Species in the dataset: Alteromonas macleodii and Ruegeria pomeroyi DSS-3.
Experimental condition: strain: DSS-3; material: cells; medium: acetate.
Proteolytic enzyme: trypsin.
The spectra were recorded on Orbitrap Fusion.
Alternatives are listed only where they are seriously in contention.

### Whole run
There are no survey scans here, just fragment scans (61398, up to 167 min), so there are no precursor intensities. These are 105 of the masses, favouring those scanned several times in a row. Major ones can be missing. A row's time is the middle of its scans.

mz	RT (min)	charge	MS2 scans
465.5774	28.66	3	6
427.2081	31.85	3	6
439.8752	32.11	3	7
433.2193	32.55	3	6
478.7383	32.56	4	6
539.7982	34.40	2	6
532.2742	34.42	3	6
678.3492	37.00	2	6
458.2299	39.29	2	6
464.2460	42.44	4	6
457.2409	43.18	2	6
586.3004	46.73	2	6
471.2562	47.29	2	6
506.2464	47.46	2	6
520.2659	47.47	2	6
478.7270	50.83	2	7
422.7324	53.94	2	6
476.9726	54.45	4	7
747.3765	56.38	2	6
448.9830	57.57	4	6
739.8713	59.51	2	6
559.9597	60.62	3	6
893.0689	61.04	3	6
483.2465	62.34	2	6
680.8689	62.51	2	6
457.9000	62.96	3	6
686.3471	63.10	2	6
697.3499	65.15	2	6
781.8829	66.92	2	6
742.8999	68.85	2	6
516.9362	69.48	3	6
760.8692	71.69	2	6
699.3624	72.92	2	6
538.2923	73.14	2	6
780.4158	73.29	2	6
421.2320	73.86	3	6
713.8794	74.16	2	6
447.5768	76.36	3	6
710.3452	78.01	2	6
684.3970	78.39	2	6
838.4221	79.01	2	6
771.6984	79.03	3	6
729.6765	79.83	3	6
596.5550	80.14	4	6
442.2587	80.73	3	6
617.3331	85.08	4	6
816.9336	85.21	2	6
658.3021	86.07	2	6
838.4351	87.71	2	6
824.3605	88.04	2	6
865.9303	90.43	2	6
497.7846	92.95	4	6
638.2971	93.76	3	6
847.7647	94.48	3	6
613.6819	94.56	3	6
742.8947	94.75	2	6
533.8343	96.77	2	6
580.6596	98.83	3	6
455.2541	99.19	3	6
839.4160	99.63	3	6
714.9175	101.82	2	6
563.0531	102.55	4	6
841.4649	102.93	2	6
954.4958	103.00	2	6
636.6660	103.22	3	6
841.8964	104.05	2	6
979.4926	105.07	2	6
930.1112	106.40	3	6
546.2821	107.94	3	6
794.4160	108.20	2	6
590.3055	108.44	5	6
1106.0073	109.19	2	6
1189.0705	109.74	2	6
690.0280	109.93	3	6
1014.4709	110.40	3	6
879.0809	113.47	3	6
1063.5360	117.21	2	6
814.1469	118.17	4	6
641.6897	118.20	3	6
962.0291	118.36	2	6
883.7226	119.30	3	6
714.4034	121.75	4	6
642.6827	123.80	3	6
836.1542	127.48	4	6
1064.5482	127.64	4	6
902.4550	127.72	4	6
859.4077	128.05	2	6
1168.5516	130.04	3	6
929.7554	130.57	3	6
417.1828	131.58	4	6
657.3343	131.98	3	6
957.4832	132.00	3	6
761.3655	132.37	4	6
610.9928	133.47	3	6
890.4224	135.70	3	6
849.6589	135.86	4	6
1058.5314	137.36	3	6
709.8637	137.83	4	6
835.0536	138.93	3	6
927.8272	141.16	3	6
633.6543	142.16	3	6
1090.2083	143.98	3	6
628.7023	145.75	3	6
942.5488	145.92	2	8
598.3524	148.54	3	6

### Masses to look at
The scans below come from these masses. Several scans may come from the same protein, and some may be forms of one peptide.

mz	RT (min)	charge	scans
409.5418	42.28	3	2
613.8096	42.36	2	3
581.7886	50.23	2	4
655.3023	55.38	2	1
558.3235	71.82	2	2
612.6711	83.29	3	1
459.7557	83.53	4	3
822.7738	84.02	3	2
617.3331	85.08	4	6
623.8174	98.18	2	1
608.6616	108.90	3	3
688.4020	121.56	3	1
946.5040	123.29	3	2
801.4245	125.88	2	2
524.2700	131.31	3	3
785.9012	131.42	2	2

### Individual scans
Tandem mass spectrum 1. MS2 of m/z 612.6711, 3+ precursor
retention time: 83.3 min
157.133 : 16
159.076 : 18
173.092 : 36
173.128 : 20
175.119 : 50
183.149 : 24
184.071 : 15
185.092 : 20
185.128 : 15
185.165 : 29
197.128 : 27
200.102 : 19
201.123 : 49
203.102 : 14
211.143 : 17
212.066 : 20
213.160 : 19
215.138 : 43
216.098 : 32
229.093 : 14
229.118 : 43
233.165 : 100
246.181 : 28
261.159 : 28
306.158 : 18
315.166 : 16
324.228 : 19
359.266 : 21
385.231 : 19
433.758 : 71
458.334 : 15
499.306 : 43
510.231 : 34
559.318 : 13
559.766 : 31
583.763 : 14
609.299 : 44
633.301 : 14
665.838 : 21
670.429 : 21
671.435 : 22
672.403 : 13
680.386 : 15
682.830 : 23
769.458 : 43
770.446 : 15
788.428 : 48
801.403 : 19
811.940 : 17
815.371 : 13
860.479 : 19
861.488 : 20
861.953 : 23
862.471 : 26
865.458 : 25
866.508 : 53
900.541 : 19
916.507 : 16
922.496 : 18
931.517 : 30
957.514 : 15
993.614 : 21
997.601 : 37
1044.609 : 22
Peak identities: y2 +VK = 246.181; y3 +L = 359.266; y4 +V = 458.334; y9 = 993.614; y12²⁺ +QTH = 680.386; y14²⁺ +TD = 788.428; y15²⁺ +F = 861.953; b2 +IF = 261.159; a2 = 233.165
Peptide candidates:
1. IFTDQTHGIEHVVLVK (good, 90%)
Source protein: 3,4-dihydroxy-2-butanone 4-phosphate synthase (ribB, Q5LSK6)

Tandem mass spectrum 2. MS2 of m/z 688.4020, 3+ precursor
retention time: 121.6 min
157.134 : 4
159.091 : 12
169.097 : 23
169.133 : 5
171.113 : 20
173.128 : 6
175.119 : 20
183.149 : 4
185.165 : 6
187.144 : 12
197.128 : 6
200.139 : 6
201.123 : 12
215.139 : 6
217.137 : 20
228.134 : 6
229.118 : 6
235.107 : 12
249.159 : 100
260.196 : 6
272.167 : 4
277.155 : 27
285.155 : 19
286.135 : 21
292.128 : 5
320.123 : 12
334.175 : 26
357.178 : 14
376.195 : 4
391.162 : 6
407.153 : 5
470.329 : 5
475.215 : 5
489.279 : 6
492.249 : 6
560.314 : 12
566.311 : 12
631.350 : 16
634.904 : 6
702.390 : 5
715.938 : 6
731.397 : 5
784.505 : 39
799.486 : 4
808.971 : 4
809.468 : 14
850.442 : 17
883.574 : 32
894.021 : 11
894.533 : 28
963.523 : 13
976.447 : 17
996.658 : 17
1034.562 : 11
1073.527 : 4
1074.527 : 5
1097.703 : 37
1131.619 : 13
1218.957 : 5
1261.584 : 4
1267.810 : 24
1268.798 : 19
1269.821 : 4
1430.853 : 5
Peak identities: y2 +LK = 260.196; y3²⁺ +I = 187.144; y4 +P = 470.329; y7 +GTR = 784.505; y8 +V = 883.574; y9 +I = 996.658; y10 +T = 1097.703; y12 +GL = 1267.810; y13 +Y = 1430.853; y13²⁺ = 715.938; y15²⁺ +DA = 808.971; y17²⁺ +GL = 894.021; b2 +YL = 277.155; b3 +G = 334.175; a2 = 249.159; int(LG) = 171.113; int(LT-H2O) = 197.128; int(LD-CO) = 201.123; int(LT) = 215.139; int(LD) = 229.118; int(AY) = 235.107; int(AYG) = 292.128; int(GLDA) = 357.178; int(DAYG) = 407.153
Peptide candidates:
1. YLGLDAYGLTIVGTRPILK (firm, 99%)
Source protein: 3,4-dihydroxy-2-butanone 4-phosphate synthase (ribB, Q5LSK6)
Probable second peptide in the scan: DFGAVITVSDLDEAAALSNR [z=3] - y1 = 175.119; b3 = 320.123; y3 = 376.195; b4 = 391.162; y4 = 489.279; y5 = 560.314; y6 = 631.350; y7 = 702.390

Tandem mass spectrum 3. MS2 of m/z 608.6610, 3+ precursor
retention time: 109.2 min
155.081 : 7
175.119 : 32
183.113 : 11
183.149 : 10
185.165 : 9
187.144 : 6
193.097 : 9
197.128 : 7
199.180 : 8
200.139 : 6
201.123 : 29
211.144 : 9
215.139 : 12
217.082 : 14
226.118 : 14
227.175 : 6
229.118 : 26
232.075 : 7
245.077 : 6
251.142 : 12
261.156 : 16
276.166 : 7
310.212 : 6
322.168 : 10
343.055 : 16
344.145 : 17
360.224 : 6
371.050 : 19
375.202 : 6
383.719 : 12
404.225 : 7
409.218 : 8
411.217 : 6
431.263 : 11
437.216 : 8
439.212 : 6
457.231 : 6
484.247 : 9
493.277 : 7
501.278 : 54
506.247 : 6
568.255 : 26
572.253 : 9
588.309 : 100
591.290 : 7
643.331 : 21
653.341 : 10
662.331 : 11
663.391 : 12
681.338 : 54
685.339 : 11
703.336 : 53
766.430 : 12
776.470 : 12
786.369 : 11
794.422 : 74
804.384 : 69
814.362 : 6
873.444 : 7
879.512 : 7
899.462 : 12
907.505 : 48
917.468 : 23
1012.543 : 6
Peak identities: y1 +R = 175.119; y2 +T = 276.166; y3 +Q = 404.225; y4 +P = 501.278; y4²⁺ = 251.142; y5 +S = 588.309; y6 +D = 703.336; y7 +T = 804.384; y8 +L = 917.468; b4 = 439.212; b5 +E = 568.255; b6 +L = 681.338; b7 +I = 794.422; b8 +L = 907.505; y4-NH3 = 484.247; y7-H2O = 786.369; y8-H2O = 899.462; y9-H2O = 1012.543; b12-H2O²⁺ = 653.341; a4 = 411.217; a7 = 766.430; a8 = 879.512; int(LT-CO) = 187.144; int(LT-H2O) = 197.128; int(LI-CO) = 199.180; int(LT) = 215.139; int(TD) = 217.082; int(PQ) = 226.118; int(LI) = 227.175; int(GLHE) = 437.216; int(LHEL) = 493.277
Peptide candidates:
1. MGLHELILLTDSPQTR (firm, 99%)
Source protein: 3,4-dihydroxy-2-butanone 4-phosphate synthase (ribB, Q5LSK6)

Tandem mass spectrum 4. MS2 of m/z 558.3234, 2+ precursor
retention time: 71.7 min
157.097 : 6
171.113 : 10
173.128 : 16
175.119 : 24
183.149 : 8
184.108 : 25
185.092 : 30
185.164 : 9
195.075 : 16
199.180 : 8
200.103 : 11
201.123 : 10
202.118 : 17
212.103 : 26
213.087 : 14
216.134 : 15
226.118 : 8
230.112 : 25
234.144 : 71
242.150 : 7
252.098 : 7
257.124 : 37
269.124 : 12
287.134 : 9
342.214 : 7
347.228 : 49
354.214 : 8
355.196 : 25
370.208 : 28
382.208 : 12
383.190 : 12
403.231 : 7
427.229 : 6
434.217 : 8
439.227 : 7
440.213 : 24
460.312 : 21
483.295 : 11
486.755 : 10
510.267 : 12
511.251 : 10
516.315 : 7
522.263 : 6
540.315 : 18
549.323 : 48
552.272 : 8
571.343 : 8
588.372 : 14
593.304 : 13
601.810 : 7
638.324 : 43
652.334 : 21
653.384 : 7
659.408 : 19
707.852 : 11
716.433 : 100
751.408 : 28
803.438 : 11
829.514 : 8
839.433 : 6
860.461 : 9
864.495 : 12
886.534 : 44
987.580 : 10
Peak identities: y2 +SK = 234.144; y3 +L = 347.228; y4 +I = 460.312; y5 +Q = 588.372; y6 +A = 659.408; y7 +G = 716.433; y8 +L = 829.514; y9 +G = 886.534; y10 +T = 987.580; b2 +QT = 230.112; b3 +G = 287.134; y2-H2O = 216.134; y5-NH3 = 571.343; b2-H2O = 212.103; b2-NH3 = 213.087; b3-H2O = 269.124; b4-H2O = 382.208; b4-NH3 = 383.190; b5-H2O = 439.227; b5-NH3 = 440.213; b6-H2O = 510.267; b6-NH3 = 511.251; b7-H2O = 638.324; b8-H2O = 751.408; b9-H2O = 864.495; a2 = 202.118; precursor-H2O²⁺ = 549.323; int(GL) = 171.113; int(LS-CO) = 173.128; int(AQ) = 200.103; int(LS) = 201.123; int(QI) = 242.150; int(GAQ) = 257.124; int(LGAQ) = 370.208
Peptide candidates:
1. QTGLGAQILSK (firm, 99%)
Source protein: 3,4-dihydroxy-2-butanone 4-phosphate synthase (ribB, Q5LSK6)

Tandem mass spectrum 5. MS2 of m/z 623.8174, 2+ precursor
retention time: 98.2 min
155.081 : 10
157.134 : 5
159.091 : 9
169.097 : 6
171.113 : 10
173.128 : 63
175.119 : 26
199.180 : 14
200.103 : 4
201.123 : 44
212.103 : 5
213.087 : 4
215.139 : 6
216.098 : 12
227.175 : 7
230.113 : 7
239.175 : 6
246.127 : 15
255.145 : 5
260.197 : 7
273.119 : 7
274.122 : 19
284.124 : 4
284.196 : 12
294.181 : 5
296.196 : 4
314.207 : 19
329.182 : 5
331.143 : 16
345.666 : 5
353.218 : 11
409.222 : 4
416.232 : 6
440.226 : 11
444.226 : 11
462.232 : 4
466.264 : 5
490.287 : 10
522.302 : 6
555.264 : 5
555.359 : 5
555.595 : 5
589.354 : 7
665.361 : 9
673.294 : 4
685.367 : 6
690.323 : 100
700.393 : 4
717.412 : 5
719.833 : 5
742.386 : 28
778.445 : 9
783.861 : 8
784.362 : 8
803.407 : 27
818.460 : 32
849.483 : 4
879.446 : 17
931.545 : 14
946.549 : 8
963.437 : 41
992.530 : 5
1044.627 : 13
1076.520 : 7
Peak identities: y1 +R = 175.119; y4 +TAD = 462.232; y6 +PM = 690.323; y6²⁺ = 345.666; y7 +L = 803.407; y8 +C[+57.0215] = 963.437; y9 +I = 1076.520; b2 +GL = 171.113; b3 +I = 284.196; b4 +C[+57.0215] = 444.226; y2-NH3 = 273.119; y6-NH3 = 673.294; a4 = 416.232
Peptide candidates:
1. GLIC[+57.0215]LPMTADR (firm, 99%)
Source protein: 3,4-dihydroxy-2-butanone 4-phosphate synthase (ribB, Q5LSK6)
Probable second peptide in the scan: SILITQVTELK [z=2] - b2 = 201.123; y2 = 260.197; b3 = 314.207; y4 = 490.287; y5 = 589.354; y6 = 717.412; y7 = 818.460; y8 = 931.545; y9 = 1044.627

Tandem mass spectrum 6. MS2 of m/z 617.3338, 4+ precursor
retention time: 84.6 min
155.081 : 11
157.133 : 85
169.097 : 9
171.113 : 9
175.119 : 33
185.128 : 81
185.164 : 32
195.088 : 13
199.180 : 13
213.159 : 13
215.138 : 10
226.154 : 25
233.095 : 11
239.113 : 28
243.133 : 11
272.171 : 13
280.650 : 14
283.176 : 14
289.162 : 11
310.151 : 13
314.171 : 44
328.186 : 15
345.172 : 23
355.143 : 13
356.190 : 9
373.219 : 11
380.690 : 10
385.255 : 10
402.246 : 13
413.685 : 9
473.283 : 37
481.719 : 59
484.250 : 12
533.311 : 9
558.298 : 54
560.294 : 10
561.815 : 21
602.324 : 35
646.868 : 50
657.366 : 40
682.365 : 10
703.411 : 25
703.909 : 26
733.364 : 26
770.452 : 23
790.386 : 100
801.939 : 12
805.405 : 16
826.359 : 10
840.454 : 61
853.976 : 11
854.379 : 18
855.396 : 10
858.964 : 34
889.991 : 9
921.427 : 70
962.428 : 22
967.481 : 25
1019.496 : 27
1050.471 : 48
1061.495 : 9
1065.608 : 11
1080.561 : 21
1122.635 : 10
Peak identities: y1 +R = 175.119; y2 +P = 272.171; y3 +L = 385.255; y7 = 840.454; y9 +PK = 1065.608; y9²⁺ = 533.311; y10 +G = 1122.635; y10²⁺ = 561.815; y12²⁺ +GL = 646.868; y13²⁺ +L = 703.411; y16²⁺ +SDV = 853.976; b2 +TH = 239.113; b3 +A = 310.151; b5 +LH = 560.294; b5²⁺ = 280.650; b6²⁺ +E = 345.172; b7²⁺ +A = 380.690; b9 +SD = 962.428; b9²⁺ = 481.719; b10 +V = 1061.495; y15-NH3²⁺ = 801.939; int(GPK) = 283.176; int(DVL) = 328.186; y13²⁺ isotope = 703.909
Peptide candidates:
1. THALHEASDVLGLGPKPTQELPR (firm, 99%)
Source protein: 3,4-dihydroxy-2-butanone 4-phosphate synthase (ribB, Q5LSK6)
Probable second peptide in the scan: EIERNPDLLLVGQPTR [z=3] - b2 = 243.133; y3 = 373.219; y5 = 558.298; y6 = 657.366; y7 = 770.452; b8 = 967.481; b9 = 1080.561

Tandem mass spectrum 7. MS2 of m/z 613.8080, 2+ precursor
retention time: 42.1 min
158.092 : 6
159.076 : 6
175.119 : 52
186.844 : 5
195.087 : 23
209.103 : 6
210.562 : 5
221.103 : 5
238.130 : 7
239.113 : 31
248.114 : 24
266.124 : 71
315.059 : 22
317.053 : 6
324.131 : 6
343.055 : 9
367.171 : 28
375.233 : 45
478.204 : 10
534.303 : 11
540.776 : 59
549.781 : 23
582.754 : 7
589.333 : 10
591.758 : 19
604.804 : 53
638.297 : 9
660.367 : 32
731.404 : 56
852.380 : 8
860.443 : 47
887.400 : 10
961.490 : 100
Peak identities: y1 +R = 175.119; y3 +IS = 375.233; y5 +VD = 589.333; y6 +A = 660.367; y7 +A = 731.404; y8 +E = 860.443; y9 +T = 961.490; y10²⁺ +H = 549.781; b3 +AGH = 266.124; b4 +T = 367.171; b7 +EAA = 638.297; b9 +VD = 852.380; y1-NH3 = 158.092; y10-H2O²⁺ = 540.776; b3-H2O = 248.114; b5-H2O = 478.204; a3 = 238.130; precursor-H2O²⁺ = 604.804; int(GH) = 195.087; int(HT-H2O) = 221.103; int(HT) = 239.113
Peptide candidates:
1. AGHTEAAVDISR (firm, 99%)
Source protein: 3,4-dihydroxy-2-butanone 4-phosphate synthase (ribB, Q5LSK6)

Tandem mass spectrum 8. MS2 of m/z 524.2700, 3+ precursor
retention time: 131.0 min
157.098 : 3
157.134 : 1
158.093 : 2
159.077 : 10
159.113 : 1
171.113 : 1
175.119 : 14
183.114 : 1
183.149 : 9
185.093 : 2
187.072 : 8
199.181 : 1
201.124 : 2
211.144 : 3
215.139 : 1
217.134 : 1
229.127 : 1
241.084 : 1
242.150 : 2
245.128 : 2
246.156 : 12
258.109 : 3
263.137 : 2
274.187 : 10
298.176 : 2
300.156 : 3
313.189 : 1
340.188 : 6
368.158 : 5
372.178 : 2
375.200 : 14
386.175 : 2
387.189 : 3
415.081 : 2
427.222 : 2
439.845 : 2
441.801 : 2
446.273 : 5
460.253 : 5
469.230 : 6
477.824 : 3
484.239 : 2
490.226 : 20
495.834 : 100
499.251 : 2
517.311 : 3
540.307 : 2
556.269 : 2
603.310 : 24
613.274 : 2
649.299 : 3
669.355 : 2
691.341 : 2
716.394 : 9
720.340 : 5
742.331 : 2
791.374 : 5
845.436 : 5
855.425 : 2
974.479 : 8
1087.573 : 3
Peak identities: y1 +R = 175.119; y2 +A = 246.156; y3 +E = 375.200; y4 +D = 490.226; y5 +I = 603.310; y6 +I = 716.394; y7 +E = 845.436; y8 +E = 974.479; y9 +I = 1087.573; b2 +DA = 187.072; b3 +I = 300.156; b4 +S = 387.189; b5 +P = 484.239; y1-NH3 = 158.093; y2-NH3 = 229.127; a2 = 159.077; int(ISP) = 298.176; int(PIE) = 340.188; int(IEE) = 372.178; int(SPIE) = 427.222; int(PIEE) = 469.230
Peptide candidates:
1. DAISPIEEIIDEAR (firm, 99%)
Source protein: 3,4-dihydroxy-2-butanone 4-phosphate synthase (ribB, Q5LSK6)

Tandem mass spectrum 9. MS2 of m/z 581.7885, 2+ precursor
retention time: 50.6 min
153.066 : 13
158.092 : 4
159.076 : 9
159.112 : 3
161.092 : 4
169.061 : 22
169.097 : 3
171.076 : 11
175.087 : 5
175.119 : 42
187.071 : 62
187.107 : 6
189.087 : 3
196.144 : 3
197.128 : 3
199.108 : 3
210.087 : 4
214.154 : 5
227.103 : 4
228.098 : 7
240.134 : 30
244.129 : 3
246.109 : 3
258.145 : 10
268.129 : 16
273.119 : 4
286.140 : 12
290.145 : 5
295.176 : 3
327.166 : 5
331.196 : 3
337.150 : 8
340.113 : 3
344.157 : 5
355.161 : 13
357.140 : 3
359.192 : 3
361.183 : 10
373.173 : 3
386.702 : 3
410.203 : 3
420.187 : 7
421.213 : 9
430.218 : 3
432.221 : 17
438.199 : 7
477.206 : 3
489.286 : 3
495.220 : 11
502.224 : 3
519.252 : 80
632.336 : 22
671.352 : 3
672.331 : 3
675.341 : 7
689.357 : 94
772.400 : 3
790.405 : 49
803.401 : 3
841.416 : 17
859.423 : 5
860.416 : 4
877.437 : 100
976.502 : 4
Peak identities: y1 +R = 175.119; y2 +D = 290.145; y3 +A = 361.183; y4 +A = 432.221; y5 +S = 519.252; y6 +I = 632.336; y7 +G = 689.357; y8 +T = 790.405; y9 +S = 877.437; y10 +V = 976.502; b2 +EG = 187.071; b3 +V = 286.140; b4 +S = 373.173; y1-NH3 = 158.092; y2-NH3 = 273.119; y3-NH3 = 344.157; y5-NH3 = 502.224; y7-H2O = 671.352; y7-NH3 = 672.331; y8-H2O = 772.400; y8-H2O²⁺ = 386.702; y9-H2O = 859.423; y9-NH3 = 860.416; y9-H2O²⁺ = 430.218; b2-H2O = 169.061; b3-H2O = 268.129; b4-H2O = 355.161; a2 = 159.076; a3 = 258.145; int(VS-CO) = 159.112; int(ST-CO) = 161.092; int(VS-H2O) = 169.097; int(ST-H2O) = 171.076; int(VS) = 187.107; int(ST) = 189.087; int(STG-H2O) = 228.098; int(GVS) = 244.129; int(STG) = 246.109; int(STGI) = 359.192
Peptide candidates:
1. EGVSTGISAADR (firm, 99%)
Source protein: 3,4-dihydroxy-2-butanone 4-phosphate synthase (ribB, Q5LSK6)

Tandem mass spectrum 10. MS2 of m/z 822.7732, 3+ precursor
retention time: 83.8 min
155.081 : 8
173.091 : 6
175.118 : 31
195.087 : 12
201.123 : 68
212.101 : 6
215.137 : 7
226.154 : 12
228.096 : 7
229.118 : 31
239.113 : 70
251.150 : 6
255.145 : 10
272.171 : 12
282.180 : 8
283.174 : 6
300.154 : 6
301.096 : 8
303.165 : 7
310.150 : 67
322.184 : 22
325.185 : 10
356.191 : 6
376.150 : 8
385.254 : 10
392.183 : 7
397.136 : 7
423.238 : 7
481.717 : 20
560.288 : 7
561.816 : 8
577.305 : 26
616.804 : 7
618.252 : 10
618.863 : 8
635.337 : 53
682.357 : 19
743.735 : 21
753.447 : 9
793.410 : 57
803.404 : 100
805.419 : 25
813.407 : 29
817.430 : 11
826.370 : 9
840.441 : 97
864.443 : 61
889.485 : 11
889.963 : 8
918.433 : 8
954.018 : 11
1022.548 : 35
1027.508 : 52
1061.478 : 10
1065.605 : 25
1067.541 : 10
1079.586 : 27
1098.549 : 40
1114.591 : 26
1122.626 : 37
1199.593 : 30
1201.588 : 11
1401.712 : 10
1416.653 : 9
Same neutral mass as scan 6, at another charge. The peaks in common include scan 6's b9²⁺, y1, y2, y3, y7, y9, y10 and y10²⁺.
Peak identities: y1 +R = 175.118; y2 +P = 272.171; y3 +L = 385.254; y7 = 840.441; y9 +PK = 1065.605; y10 +G = 1122.626; y10²⁺ = 561.816; y17²⁺ = 889.485; y18²⁺ +E = 954.018; y19²⁺ +H = 1022.548; y21²⁺ +AL = 1114.591; b2 +TH = 239.113; b3 +A = 310.150; b4 +L = 423.238; b5 +H = 560.288; b9²⁺ = 481.717; b14 = 1401.712; y2-NH3 = 255.145; b16-NH3²⁺ = 805.419; int(GPK) = 283.174; int(HAL) = 322.184; int(GLGP) = 325.185
Peptide candidates:
1. THALHEASDVLGLGPKPTQELPR (firm, 99%)
Source protein: 3,4-dihydroxy-2-butanone 4-phosphate synthase (ribB, Q5LSK6)
Probable second peptide in the scan: DIGC[+57.0215]TAYAGTPDYLK [z=2] - b2 = 229.118; b6 = 618.252; y5 = 635.337; y7 = 793.410; y8 = 864.443; y9 = 1027.508; y10 = 1098.549; y11 = 1199.593; y13 = 1416.653

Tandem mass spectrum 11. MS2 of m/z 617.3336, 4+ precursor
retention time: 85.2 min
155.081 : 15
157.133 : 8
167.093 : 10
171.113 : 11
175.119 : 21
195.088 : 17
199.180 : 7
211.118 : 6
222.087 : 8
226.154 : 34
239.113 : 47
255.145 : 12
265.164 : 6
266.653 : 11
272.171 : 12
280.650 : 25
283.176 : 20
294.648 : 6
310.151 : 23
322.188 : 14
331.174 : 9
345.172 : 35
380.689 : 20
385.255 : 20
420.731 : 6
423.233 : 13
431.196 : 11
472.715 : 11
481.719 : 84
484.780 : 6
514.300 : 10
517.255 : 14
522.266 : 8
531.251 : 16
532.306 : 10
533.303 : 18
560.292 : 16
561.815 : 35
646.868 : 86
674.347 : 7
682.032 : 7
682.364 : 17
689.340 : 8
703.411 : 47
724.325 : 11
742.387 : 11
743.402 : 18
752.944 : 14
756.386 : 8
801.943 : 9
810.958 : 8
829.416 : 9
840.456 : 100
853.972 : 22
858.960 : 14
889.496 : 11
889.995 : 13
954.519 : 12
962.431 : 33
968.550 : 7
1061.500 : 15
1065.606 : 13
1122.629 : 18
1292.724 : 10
The same precursor as scan 6. The peaks in common include scan 6's y7, y9, y9²⁺, y10, y10²⁺, y12²⁺, y13²⁺ and y16²⁺.
Peak identities: y1 +R = 175.119; y2 +P = 272.171; y3 +L = 385.255; y4 +E = 514.300; y6 +TQ = 743.402; y7 +P = 840.456; y7²⁺ = 420.731; y8 +K = 968.550; y8²⁺ = 484.780; y9 +P = 1065.606; y9²⁺ = 533.303; y10 +G = 1122.629; y10²⁺ = 561.815; y12 +GL = 1292.724; y12²⁺ = 646.868; y13²⁺ +L = 703.411; y14²⁺ +V = 752.944; y16²⁺ +SD = 853.972; y17²⁺ +A = 889.496; y19³⁺ +HE = 682.032; b2 +TH = 239.113; b3 +A = 310.151; b4 +L = 423.233; b5 +H = 560.292; b5²⁺ = 280.650; b6 +E = 689.340; b6²⁺ = 345.172; b7²⁺ +A = 380.689; b9 +SD = 962.431; b9²⁺ = 481.719; b10 +V = 1061.500; b10²⁺ = 531.251; y2-NH3 = 255.145; y15-NH3²⁺ = 801.943; b9-H2O²⁺ = 472.715; a2 = 211.118; int(GP) = 155.081; int(LG) = 171.113; int(PK) = 226.154; int(GPK) = 283.176; int(HAL) = 322.188; y19³⁺ isotope = 682.364; y17²⁺ isotope = 889.995
Peptide candidates:
1. THALHEASDVLGLGPKPTQELPR (firm, 99%)
Source protein: 3,4-dihydroxy-2-butanone 4-phosphate synthase (ribB, Q5LSK6)

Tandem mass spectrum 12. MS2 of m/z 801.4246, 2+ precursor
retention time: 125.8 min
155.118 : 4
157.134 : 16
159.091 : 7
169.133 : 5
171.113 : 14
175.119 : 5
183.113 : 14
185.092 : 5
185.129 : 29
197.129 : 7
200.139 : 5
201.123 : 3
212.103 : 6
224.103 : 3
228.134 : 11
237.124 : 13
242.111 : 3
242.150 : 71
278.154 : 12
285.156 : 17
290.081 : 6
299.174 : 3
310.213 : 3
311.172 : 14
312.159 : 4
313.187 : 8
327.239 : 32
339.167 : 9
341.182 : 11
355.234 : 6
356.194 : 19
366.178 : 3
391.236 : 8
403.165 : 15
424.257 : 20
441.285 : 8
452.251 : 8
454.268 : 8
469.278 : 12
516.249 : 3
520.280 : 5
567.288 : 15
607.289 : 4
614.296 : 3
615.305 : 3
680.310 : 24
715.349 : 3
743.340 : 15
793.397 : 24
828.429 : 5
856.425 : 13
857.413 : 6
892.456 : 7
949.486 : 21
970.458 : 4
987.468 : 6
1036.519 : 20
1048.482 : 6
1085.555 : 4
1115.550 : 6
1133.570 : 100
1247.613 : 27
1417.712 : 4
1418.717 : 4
Peak identities: y2 +MK = 278.154; y3 +I = 391.236; y4 +E = 520.280; y5 +C[+57.0215] = 680.310; y6 +I = 793.397; y7 +V = 892.456; y8 +G = 949.486; y9 +S = 1036.519; y10 +P = 1133.570; y10²⁺ = 567.288; y11 +N = 1247.613; y13 +GL = 1417.712; b2 +LA = 185.129; b3 +G = 242.150; b4 +L = 355.234; b5 +N = 469.278; y10-H2O = 1115.550; y11-H2O²⁺ = 615.305; b5-NH3 = 452.251; a2 = 157.134; a4 = 327.239; a5 = 441.285; int(GL) = 171.113; int(PS) = 185.092; int(LN-CO) = 200.139; int(NP) = 212.103; int(LN) = 228.134; int(GLN) = 285.156; int(C[+57.0215]E) = 290.081; int(PSGV) = 341.182; int(AGLN) = 356.194; int(IC[+57.0215]E) = 403.165; int(PSGVI) = 454.268; int(IC[+57.0215]EI) = 516.249; int(PSGVIC[+57.0215]) = 614.296; y13 isotope = 1418.717
Peptide candidates:
1. LAGLNPSGVIC[+57.0215]EIMK (firm, 99%)
Source protein: 3,4-dihydroxy-2-butanone 4-phosphate synthase (ribB, Q5LSK6)

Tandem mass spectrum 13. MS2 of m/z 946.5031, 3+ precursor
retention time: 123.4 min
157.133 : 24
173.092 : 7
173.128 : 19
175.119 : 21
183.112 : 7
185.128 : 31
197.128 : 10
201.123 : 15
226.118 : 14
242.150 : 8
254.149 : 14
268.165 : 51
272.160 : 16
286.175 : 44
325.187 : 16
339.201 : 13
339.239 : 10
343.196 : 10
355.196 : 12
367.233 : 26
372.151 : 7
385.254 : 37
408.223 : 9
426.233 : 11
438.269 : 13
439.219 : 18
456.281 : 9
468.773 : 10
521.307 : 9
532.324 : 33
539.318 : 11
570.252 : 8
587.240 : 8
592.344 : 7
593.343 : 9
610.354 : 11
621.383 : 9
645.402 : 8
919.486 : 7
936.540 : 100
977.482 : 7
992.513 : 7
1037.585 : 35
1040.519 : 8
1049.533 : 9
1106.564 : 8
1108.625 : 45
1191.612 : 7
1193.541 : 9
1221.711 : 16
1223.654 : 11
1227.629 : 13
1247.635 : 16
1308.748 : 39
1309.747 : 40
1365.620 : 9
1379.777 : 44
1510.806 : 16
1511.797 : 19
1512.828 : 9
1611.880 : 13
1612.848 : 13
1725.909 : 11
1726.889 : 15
Peak identities: y1 +R = 175.119; y3 +PL = 385.254; y4 +F = 532.324; y5 +I = 645.402; y8 +PGH = 936.540; y8²⁺ = 468.773; y9 +T = 1037.585; y10 +A = 1108.625; y11 +L = 1221.711; y12 +S = 1308.748; y13 +A = 1379.777; y14 +M = 1510.806; y16 +NT = 1725.909; y22²⁺ = 1191.612; b2 +AL = 185.128; b3 +T = 286.175; b5 +VA = 456.281; y19-NH3²⁺ = 1040.519; b3-H2O = 268.165; b4-H2O = 367.233; b5-H2O = 438.269; b6-H2O = 539.318; b7-H2O = 610.354; a2 = 157.133; int(AT) = 173.092; int(TV-CO) = 173.128; int(TV-H2O) = 183.112; int(TV) = 201.123; int(TVA-H2O) = 254.149; int(TVA) = 272.160; int(VATA) = 343.196; int(NEQ) = 372.151; y12 isotope = 1309.747; y14 isotope = 1511.797
Peptide candidates:
1. ALTVATAINEQNTMASLATPGHIFPLR (firm, 99%)
Source protein: 3,4-dihydroxy-2-butanone 4-phosphate synthase (ribB, Q5LSK6)

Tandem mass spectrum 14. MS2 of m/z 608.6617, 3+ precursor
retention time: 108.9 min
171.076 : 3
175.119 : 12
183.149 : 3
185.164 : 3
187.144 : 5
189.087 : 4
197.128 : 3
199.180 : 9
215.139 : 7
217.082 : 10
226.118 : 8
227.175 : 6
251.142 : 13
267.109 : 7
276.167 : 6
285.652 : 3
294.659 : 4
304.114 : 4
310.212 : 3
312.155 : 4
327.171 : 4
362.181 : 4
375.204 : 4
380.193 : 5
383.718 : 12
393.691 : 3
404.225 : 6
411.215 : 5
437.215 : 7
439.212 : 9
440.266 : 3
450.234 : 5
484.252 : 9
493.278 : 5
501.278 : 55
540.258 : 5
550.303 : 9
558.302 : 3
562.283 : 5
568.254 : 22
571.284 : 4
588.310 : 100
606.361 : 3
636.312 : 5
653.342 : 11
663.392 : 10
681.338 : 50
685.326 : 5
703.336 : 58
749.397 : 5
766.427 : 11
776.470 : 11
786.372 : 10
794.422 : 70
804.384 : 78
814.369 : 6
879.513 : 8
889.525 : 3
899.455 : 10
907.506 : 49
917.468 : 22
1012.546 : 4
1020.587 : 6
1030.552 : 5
The same precursor as scan 3 and at about the same time. Recurring here: that scan's y2, y3, y4, y4²⁺, y5, y6, y7 and y8.
Peak identities: y1 +R = 175.119; y2 +T = 276.167; y3 +Q = 404.225; y4 +P = 501.278; y4²⁺ = 251.142; y5 +S = 588.310; y5²⁺ = 294.659; y6 +D = 703.336; y7 +T = 804.384; y8 +L = 917.468; y9 +L = 1030.552; b4 = 439.212; b5 +E = 568.254; b6 +L = 681.338; b7 +I = 794.422; b8 +L = 907.506; b9 +L = 1020.587; y4-NH3 = 484.252; y5-NH3 = 571.284; y5-H2O²⁺ = 285.652; y6-H2O = 685.326; y7-H2O = 786.372; y7-H2O²⁺ = 393.691; y8-H2O = 899.455; y8-H2O²⁺ = 450.234; y9-H2O = 1012.546; b12-H2O²⁺ = 653.342; a4 = 411.215; a5 = 540.258; a7 = 766.427; a8 = 879.513; int(LT-CO) = 187.144; int(TD-CO) = 189.087; int(LT-H2O) = 197.128; int(LI-CO) = 199.180; int(LT) = 215.139; int(TD) = 217.082; int(PQ) = 226.118; int(LI) = 227.175; int(HE) = 267.109; int(TDS) = 304.114; int(LHE-H2O) = 362.181; int(LHE) = 380.193; int(GLHE) = 437.215; int(LHEL) = 493.278
Peptide candidates:
1. MGLHELILLTDSPQTR (firm, 99%)
Source protein: 3,4-dihydroxy-2-butanone 4-phosphate synthase (ribB, Q5LSK6)

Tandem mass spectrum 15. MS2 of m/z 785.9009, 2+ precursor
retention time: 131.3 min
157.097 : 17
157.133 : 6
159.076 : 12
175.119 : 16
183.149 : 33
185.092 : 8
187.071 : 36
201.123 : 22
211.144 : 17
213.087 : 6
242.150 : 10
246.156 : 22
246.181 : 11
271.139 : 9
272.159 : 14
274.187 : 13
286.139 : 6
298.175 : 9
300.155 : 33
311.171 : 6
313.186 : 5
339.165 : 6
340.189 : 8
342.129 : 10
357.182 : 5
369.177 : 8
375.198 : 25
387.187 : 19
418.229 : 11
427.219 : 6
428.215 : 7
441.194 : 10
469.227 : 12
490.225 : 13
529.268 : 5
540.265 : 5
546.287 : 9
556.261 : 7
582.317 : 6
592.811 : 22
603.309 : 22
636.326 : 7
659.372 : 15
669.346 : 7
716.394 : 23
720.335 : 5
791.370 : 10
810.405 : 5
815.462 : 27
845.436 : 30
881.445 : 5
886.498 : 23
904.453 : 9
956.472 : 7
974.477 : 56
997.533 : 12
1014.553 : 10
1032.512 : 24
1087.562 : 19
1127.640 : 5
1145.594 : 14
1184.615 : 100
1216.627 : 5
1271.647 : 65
Same neutral mass as scan 8, at another charge and at about the same time. The peaks in common include scan 8's y2, y3, y4, y5, y6, y7, y8 and y9.
Peak identities: y1 +R = 175.119; y2 +A = 246.156; y3 +E = 375.198; y4 +D = 490.225; y5 +I = 603.309; y6 +I = 716.394; y7 +E = 845.436; y8 +E = 974.477; y9 +I = 1087.562; y10 +P = 1184.615; y10²⁺ = 592.811; y11 +S = 1271.647; y11²⁺ = 636.326; b2 +DA = 187.071; b3 +I = 300.155; b4 +S = 387.187; y8-H2O = 956.472; b4-H2O = 369.177; a2 = 159.076; a3 = 272.159; int(SP-CO) = 157.097; int(PI-CO) = 183.149; int(SP) = 185.092; int(IS) = 201.123; int(PI) = 211.144; int(ISP) = 298.175; int(PIE) = 340.189; int(SPIE) = 427.219; int(PIEE) = 469.227
Peptide candidates:
1. DAISPIEEIIDEAR (firm, 99%)
Source protein: 3,4-dihydroxy-2-butanone 4-phosphate synthase (ribB, Q5LSK6)

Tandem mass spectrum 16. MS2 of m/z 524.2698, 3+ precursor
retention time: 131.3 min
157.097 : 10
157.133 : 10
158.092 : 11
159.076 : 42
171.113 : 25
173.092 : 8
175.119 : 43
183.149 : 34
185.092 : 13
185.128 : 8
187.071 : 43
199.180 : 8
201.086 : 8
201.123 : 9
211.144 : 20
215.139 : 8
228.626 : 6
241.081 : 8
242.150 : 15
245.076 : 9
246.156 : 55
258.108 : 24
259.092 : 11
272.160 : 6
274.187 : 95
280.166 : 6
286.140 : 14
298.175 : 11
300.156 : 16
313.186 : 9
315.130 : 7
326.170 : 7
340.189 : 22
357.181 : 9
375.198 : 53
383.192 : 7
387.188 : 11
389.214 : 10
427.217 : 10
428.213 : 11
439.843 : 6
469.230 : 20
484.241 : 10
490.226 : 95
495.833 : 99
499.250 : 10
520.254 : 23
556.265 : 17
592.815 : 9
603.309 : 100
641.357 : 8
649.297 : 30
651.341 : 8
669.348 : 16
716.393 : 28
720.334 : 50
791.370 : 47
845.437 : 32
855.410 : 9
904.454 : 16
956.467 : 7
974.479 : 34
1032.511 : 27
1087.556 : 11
Same neutral mass as scan 15, at another charge and at about the same time. Shared peaks include scan 15's y3, y4, y5, y6, y7, y8, y9 and y10²⁺.
Peak identities: y1 +R = 175.119; y2 +A = 246.156; y3 +E = 375.198; y4 +D = 490.226; y5 +I = 603.309; y6 +I = 716.393; y7 +E = 845.437; y8 +E = 974.479; y9 +I = 1087.556; y10²⁺ +P = 592.815; b2 +DA = 187.071; b3 +I = 300.156; b4 +S = 387.188; b5 +P = 484.241; b8 +IEE = 855.410; y1-NH3 = 158.092; y8-H2O = 956.467; a2 = 159.076; a3 = 272.160; int(SP-CO) = 157.097; int(AI-CO) = 157.133; int(EA-CO) = 173.092; int(PI-CO) = 183.149; int(SP) = 185.092; int(AI) = 185.128; int(EA) = 201.086; int(IS) = 201.123; int(PI) = 211.144; int(EE-H2O) = 241.081; int(DE) = 245.076; int(EE) = 259.092; int(ISP-H2O) = 280.166; int(ISP) = 298.175; int(PIE) = 340.189; int(SPIE) = 427.217; int(PIEE) = 469.230
Peptide candidates:
1. DAISPIEEIIDEAR (firm, 99%)
Source protein: 3,4-dihydroxy-2-butanone 4-phosphate synthase (ribB, Q5LSK6)

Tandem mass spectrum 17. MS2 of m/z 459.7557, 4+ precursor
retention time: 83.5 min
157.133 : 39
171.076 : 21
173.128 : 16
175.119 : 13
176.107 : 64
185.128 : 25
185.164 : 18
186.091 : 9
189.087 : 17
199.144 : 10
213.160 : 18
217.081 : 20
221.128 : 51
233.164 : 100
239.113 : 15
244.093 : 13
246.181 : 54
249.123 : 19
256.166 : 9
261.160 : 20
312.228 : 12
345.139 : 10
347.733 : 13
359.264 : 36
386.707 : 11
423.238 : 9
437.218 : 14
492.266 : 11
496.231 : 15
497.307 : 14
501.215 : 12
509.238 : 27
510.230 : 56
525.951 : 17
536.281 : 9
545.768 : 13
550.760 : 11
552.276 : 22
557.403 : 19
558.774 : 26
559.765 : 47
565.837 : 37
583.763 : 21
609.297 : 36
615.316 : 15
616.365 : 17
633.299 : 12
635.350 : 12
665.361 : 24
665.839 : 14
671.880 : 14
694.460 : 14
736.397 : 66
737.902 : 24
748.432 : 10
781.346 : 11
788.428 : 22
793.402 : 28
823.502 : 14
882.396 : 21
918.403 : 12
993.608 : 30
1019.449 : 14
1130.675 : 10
Same neutral mass as scan 1, at another charge and at about the same time. The peaks in common include that scan's b2, y2, y3, y9 and y14²⁺.
Peak identities: y2 +VK = 246.181; y3 +L = 359.264; y5 +VV = 557.403; y6 +H = 694.460; y6²⁺ = 347.733; y7 +E = 823.502; y9 +GI = 993.608; y9²⁺ = 497.307; y10 +H = 1130.675; y10²⁺ = 565.837; y11²⁺ +T = 616.365; y13²⁺ +DQ = 737.902; y13³⁺ = 492.266; y14²⁺ +T = 788.428; y14³⁺ = 525.951; b2 +IF = 261.160; y12-NH3²⁺ = 671.880; a2 = 233.164; int(VVL) = 312.228; int(TDQ) = 345.139
Peptide candidates:
1. IFTDQTHGIEHVVLVK (firm, 99%)
Source protein: 3,4-dihydroxy-2-butanone 4-phosphate synthase (ribB, Q5LSK6)

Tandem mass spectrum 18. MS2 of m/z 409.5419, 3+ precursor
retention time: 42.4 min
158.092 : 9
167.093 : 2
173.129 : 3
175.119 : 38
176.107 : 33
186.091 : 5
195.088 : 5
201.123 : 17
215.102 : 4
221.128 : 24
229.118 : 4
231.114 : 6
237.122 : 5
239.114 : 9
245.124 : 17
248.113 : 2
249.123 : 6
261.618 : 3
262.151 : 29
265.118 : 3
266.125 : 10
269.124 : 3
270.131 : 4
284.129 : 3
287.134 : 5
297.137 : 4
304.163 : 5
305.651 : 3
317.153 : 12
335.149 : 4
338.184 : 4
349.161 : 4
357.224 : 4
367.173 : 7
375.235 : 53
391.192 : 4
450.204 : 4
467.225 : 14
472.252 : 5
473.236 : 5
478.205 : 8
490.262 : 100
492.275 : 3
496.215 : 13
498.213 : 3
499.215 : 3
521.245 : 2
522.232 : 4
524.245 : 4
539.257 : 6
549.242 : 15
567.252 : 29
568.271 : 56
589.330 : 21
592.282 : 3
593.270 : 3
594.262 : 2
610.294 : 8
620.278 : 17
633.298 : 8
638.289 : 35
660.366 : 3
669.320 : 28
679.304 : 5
The same neutral mass as scan 7, in a different charge state and at about the same time. The peaks in common include scan 7's b3, b4, b7, y1, y3, y5 and y6.
Peak identities: y1 +R = 175.119; y2 +S = 262.151; y3 +I = 375.235; y4 +D = 490.262; y5 +V = 589.330; y6 +A = 660.366; b3 +AGH = 266.125; b4 +T = 367.173; b5 +E = 496.215; b6 +A = 567.252; b6²⁺ = 284.129; b7 +A = 638.289; y1-NH3 = 158.092; y2-NH3 = 245.124; y3-H2O = 357.224; y4-H2O = 472.252; y4-NH3 = 473.236; y4-NH3²⁺ = 237.122; b3-H2O = 248.113; b4-H2O = 349.161; b5-H2O = 478.205; b6-H2O = 549.242; b7-H2O = 620.278; a6 = 539.257; a7 = 610.294; int(GH-CO) = 167.093; int(IS-CO) = 173.129; int(GH) = 195.088; int(IS) = 201.123; int(VD) = 215.102; int(DI) = 229.118; int(HT) = 239.114
Peptide candidates:
1. AGHTEAAVDISR (firm, 99%)
Source protein: 3,4-dihydroxy-2-butanone 4-phosphate synthase (ribB, Q5LSK6)

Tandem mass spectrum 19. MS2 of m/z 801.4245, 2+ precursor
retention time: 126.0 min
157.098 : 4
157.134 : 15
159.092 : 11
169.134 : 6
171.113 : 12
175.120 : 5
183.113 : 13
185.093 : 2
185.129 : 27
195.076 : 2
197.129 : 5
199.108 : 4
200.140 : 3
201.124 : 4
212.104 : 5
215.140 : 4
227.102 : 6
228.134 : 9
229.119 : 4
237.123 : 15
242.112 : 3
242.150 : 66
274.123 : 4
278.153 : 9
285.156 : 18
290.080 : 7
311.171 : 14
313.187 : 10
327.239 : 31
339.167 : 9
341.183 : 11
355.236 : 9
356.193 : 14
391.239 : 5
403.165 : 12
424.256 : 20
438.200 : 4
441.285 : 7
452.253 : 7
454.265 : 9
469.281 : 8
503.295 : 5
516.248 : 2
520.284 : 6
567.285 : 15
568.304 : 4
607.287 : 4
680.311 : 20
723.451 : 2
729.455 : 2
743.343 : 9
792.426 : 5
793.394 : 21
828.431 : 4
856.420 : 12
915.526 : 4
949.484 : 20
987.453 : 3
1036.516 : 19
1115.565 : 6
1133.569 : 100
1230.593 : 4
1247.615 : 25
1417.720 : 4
Same precursor as scan 12 and at about the same time. The peaks in common include that scan's y5, y6, y8, y9, y10, y10²⁺, y11 and y13.
Peak identities: y2 +MK = 278.153; y3 +I = 391.239; y4 +E = 520.284; y5 +C[+57.0215] = 680.311; y6 +I = 793.394; y8 +GV = 949.484; y9 +S = 1036.516; y10 +P = 1133.569; y10²⁺ = 567.285; y11 +N = 1247.615; y13 +GL = 1417.720; b2 +LA = 185.129; b3 +G = 242.150; b4 +L = 355.236; b5 +N = 469.281; y10-H2O = 1115.565; y11-NH3 = 1230.593; b5-NH3 = 452.253; a2 = 157.134; a4 = 327.239; a5 = 441.285; precursor-H2O²⁺ = 792.426; int(GV) = 157.098; int(GL) = 171.113; int(PS) = 185.093; int(LN-CO) = 200.140; int(NP) = 212.104; int(LN) = 228.134; int(PSG) = 242.112; int(IC[+57.0215]) = 274.123; int(GLN) = 285.156; int(C[+57.0215]E) = 290.080; int(PSGV) = 341.183; int(AGLN) = 356.193; int(IC[+57.0215]E) = 403.165; int(PSGVI) = 454.265; int(IC[+57.0215]EI) = 516.248
Peptide candidates:
1. LAGLNPSGVIC[+57.0215]EIMK (firm, 99%)
Source protein: 3,4-dihydroxy-2-butanone 4-phosphate synthase (ribB, Q5LSK6)

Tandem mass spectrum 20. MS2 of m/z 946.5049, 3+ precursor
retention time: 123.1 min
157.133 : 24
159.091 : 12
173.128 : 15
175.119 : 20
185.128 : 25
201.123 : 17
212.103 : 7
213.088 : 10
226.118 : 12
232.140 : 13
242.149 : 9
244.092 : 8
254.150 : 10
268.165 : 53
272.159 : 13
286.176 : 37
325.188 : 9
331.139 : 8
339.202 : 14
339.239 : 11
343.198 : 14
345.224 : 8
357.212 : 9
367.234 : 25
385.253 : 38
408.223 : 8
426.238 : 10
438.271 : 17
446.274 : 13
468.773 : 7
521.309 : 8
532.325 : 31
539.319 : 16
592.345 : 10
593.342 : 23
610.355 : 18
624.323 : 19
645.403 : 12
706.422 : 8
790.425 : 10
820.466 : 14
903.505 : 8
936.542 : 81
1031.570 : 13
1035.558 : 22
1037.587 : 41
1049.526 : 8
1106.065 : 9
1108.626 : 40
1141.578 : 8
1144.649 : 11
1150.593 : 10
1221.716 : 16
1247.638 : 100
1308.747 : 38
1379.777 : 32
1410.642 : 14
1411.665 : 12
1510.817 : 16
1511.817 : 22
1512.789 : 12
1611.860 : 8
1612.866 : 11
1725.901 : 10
Same precursor as scan 13 and at about the same time. Recurring here: that scan's y8²⁺, y9, y10, y11, y12, y13, y14 and y16.
Peak identities: y1 +R = 175.119; y3 +PL = 385.253; y4 +F = 532.325; y5 +I = 645.403; y8 +PGH = 936.542; y8²⁺ = 468.773; y9 +T = 1037.587; y10 +A = 1108.626; y11 +L = 1221.716; y12 +S = 1308.747; y13 +A = 1379.777; y14 +M = 1510.817; y15 +T = 1611.860; y16 +N = 1725.901; b2 +AL = 185.128; b3 +T = 286.176; b3-H2O = 268.165; b4-H2O = 367.234; b5-H2O = 438.271; b6-H2O = 539.319; b7-H2O = 610.355; a2 = 157.133; int(TV-CO) = 173.128; int(TV) = 201.123; int(NE) = 244.092; int(TVA-H2O) = 254.150; int(TVA) = 272.159; int(VATA) = 343.198; int(ATAI) = 357.212; y14 isotope = 1511.817; y15 isotope = 1612.866
Peptide candidates:
1. ALTVATAINEQNTMASLATPGHIFPLR (firm, 99%)
Source protein: 3,4-dihydroxy-2-butanone 4-phosphate synthase (ribB, Q5LSK6)
Probable second peptide in the scan: WGSYLGDGYEAQTYPDSQNLFTLGR [z=3] - y2 = 232.140; b3 = 331.139; y3 = 345.224; y4 = 446.274; y5 = 593.342; y6 = 706.422; y7 = 820.466; y9 = 1035.558; y11 = 1247.638

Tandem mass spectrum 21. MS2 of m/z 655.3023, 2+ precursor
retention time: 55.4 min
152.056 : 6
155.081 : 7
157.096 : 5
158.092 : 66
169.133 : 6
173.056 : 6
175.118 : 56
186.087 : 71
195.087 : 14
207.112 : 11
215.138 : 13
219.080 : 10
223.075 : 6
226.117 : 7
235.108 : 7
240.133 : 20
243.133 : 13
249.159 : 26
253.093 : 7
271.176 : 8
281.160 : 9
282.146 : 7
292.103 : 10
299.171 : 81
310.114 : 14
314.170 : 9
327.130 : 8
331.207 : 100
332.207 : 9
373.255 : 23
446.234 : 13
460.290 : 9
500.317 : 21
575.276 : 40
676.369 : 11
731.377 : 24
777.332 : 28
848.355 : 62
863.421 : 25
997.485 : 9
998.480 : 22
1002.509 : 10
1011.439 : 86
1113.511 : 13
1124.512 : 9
Peak identities: y1 +R = 175.118; y3 +GV = 331.207; y4 +D = 446.234; y5 +E = 575.276; y7 +SD = 777.332; y9 +YA = 1011.439; y10 +L = 1124.512; b2 +NA = 186.087; b3 +L = 299.171; b3-H2O = 281.160; b3-NH3 = 282.146; a2 = 158.092; a3 = 271.176; int(GV) = 157.096; int(DG) = 173.056; int(YA-CO) = 207.112; int(YA) = 235.108
Peptide candidates:
1. NALYASDEDGVR (firm, 99%)
Source protein: 3,4-dihydroxy-2-butanone 4-phosphate synthase (ribB, Q5LSK6)
Probable second peptide in the scan: HGDHEWGDVVR [z=2] - b2 = 195.087; b3 = 310.114; y3 = 373.255; y6 = 731.377; y8 = 997.485

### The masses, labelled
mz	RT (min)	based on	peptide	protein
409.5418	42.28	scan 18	AGHTEAAVDISR	ribB
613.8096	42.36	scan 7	AGHTEAAVDISR	ribB
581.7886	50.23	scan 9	EGVSTGISAADR	ribB
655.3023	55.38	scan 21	NALYASDEDGVR	ribB
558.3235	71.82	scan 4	QTGLGAQILSK	ribB
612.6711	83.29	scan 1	IFTDQTHGIEHVVLVK	ribB
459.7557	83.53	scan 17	IFTDQTHGIEHVVLVK	ribB
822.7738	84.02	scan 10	THALHEASDVLGLGPKPTQELPR	ribB
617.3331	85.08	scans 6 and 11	THALHEASDVLGLGPKPTQELPR	ribB
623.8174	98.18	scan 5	GLIC[+57.0215]LPMTADR	ribB
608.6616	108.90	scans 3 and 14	MGLHELILLTDSPQTR	ribB
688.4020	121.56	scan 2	YLGLDAYGLTIVGTRPILK	ribB
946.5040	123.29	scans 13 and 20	ALTVATAINEQNTMASLATPGHIFPLR	ribB
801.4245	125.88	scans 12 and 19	LAGLNPSGVIC[+57.0215]EIMK	ribB
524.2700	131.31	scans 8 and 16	DAISPIEEIIDEAR	ribB
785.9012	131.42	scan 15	DAISPIEEIIDEAR	ribB

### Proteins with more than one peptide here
- Scans 1, 2, 3, 4, 5, 6, 7, 8, 9, 10, 11, 12, 13, 14, 15, 16, 17, 18, 19, 20 and 21: 12 peptides of 3,4-dihydroxy-2-butanone 4-phosphate synthase (ribB, Q5LSK6). These scans cover residues 15-28, 68-78, 107-145, 155-181, 240-255, 268-290, 311-322 and 326-371 of its 373 residues.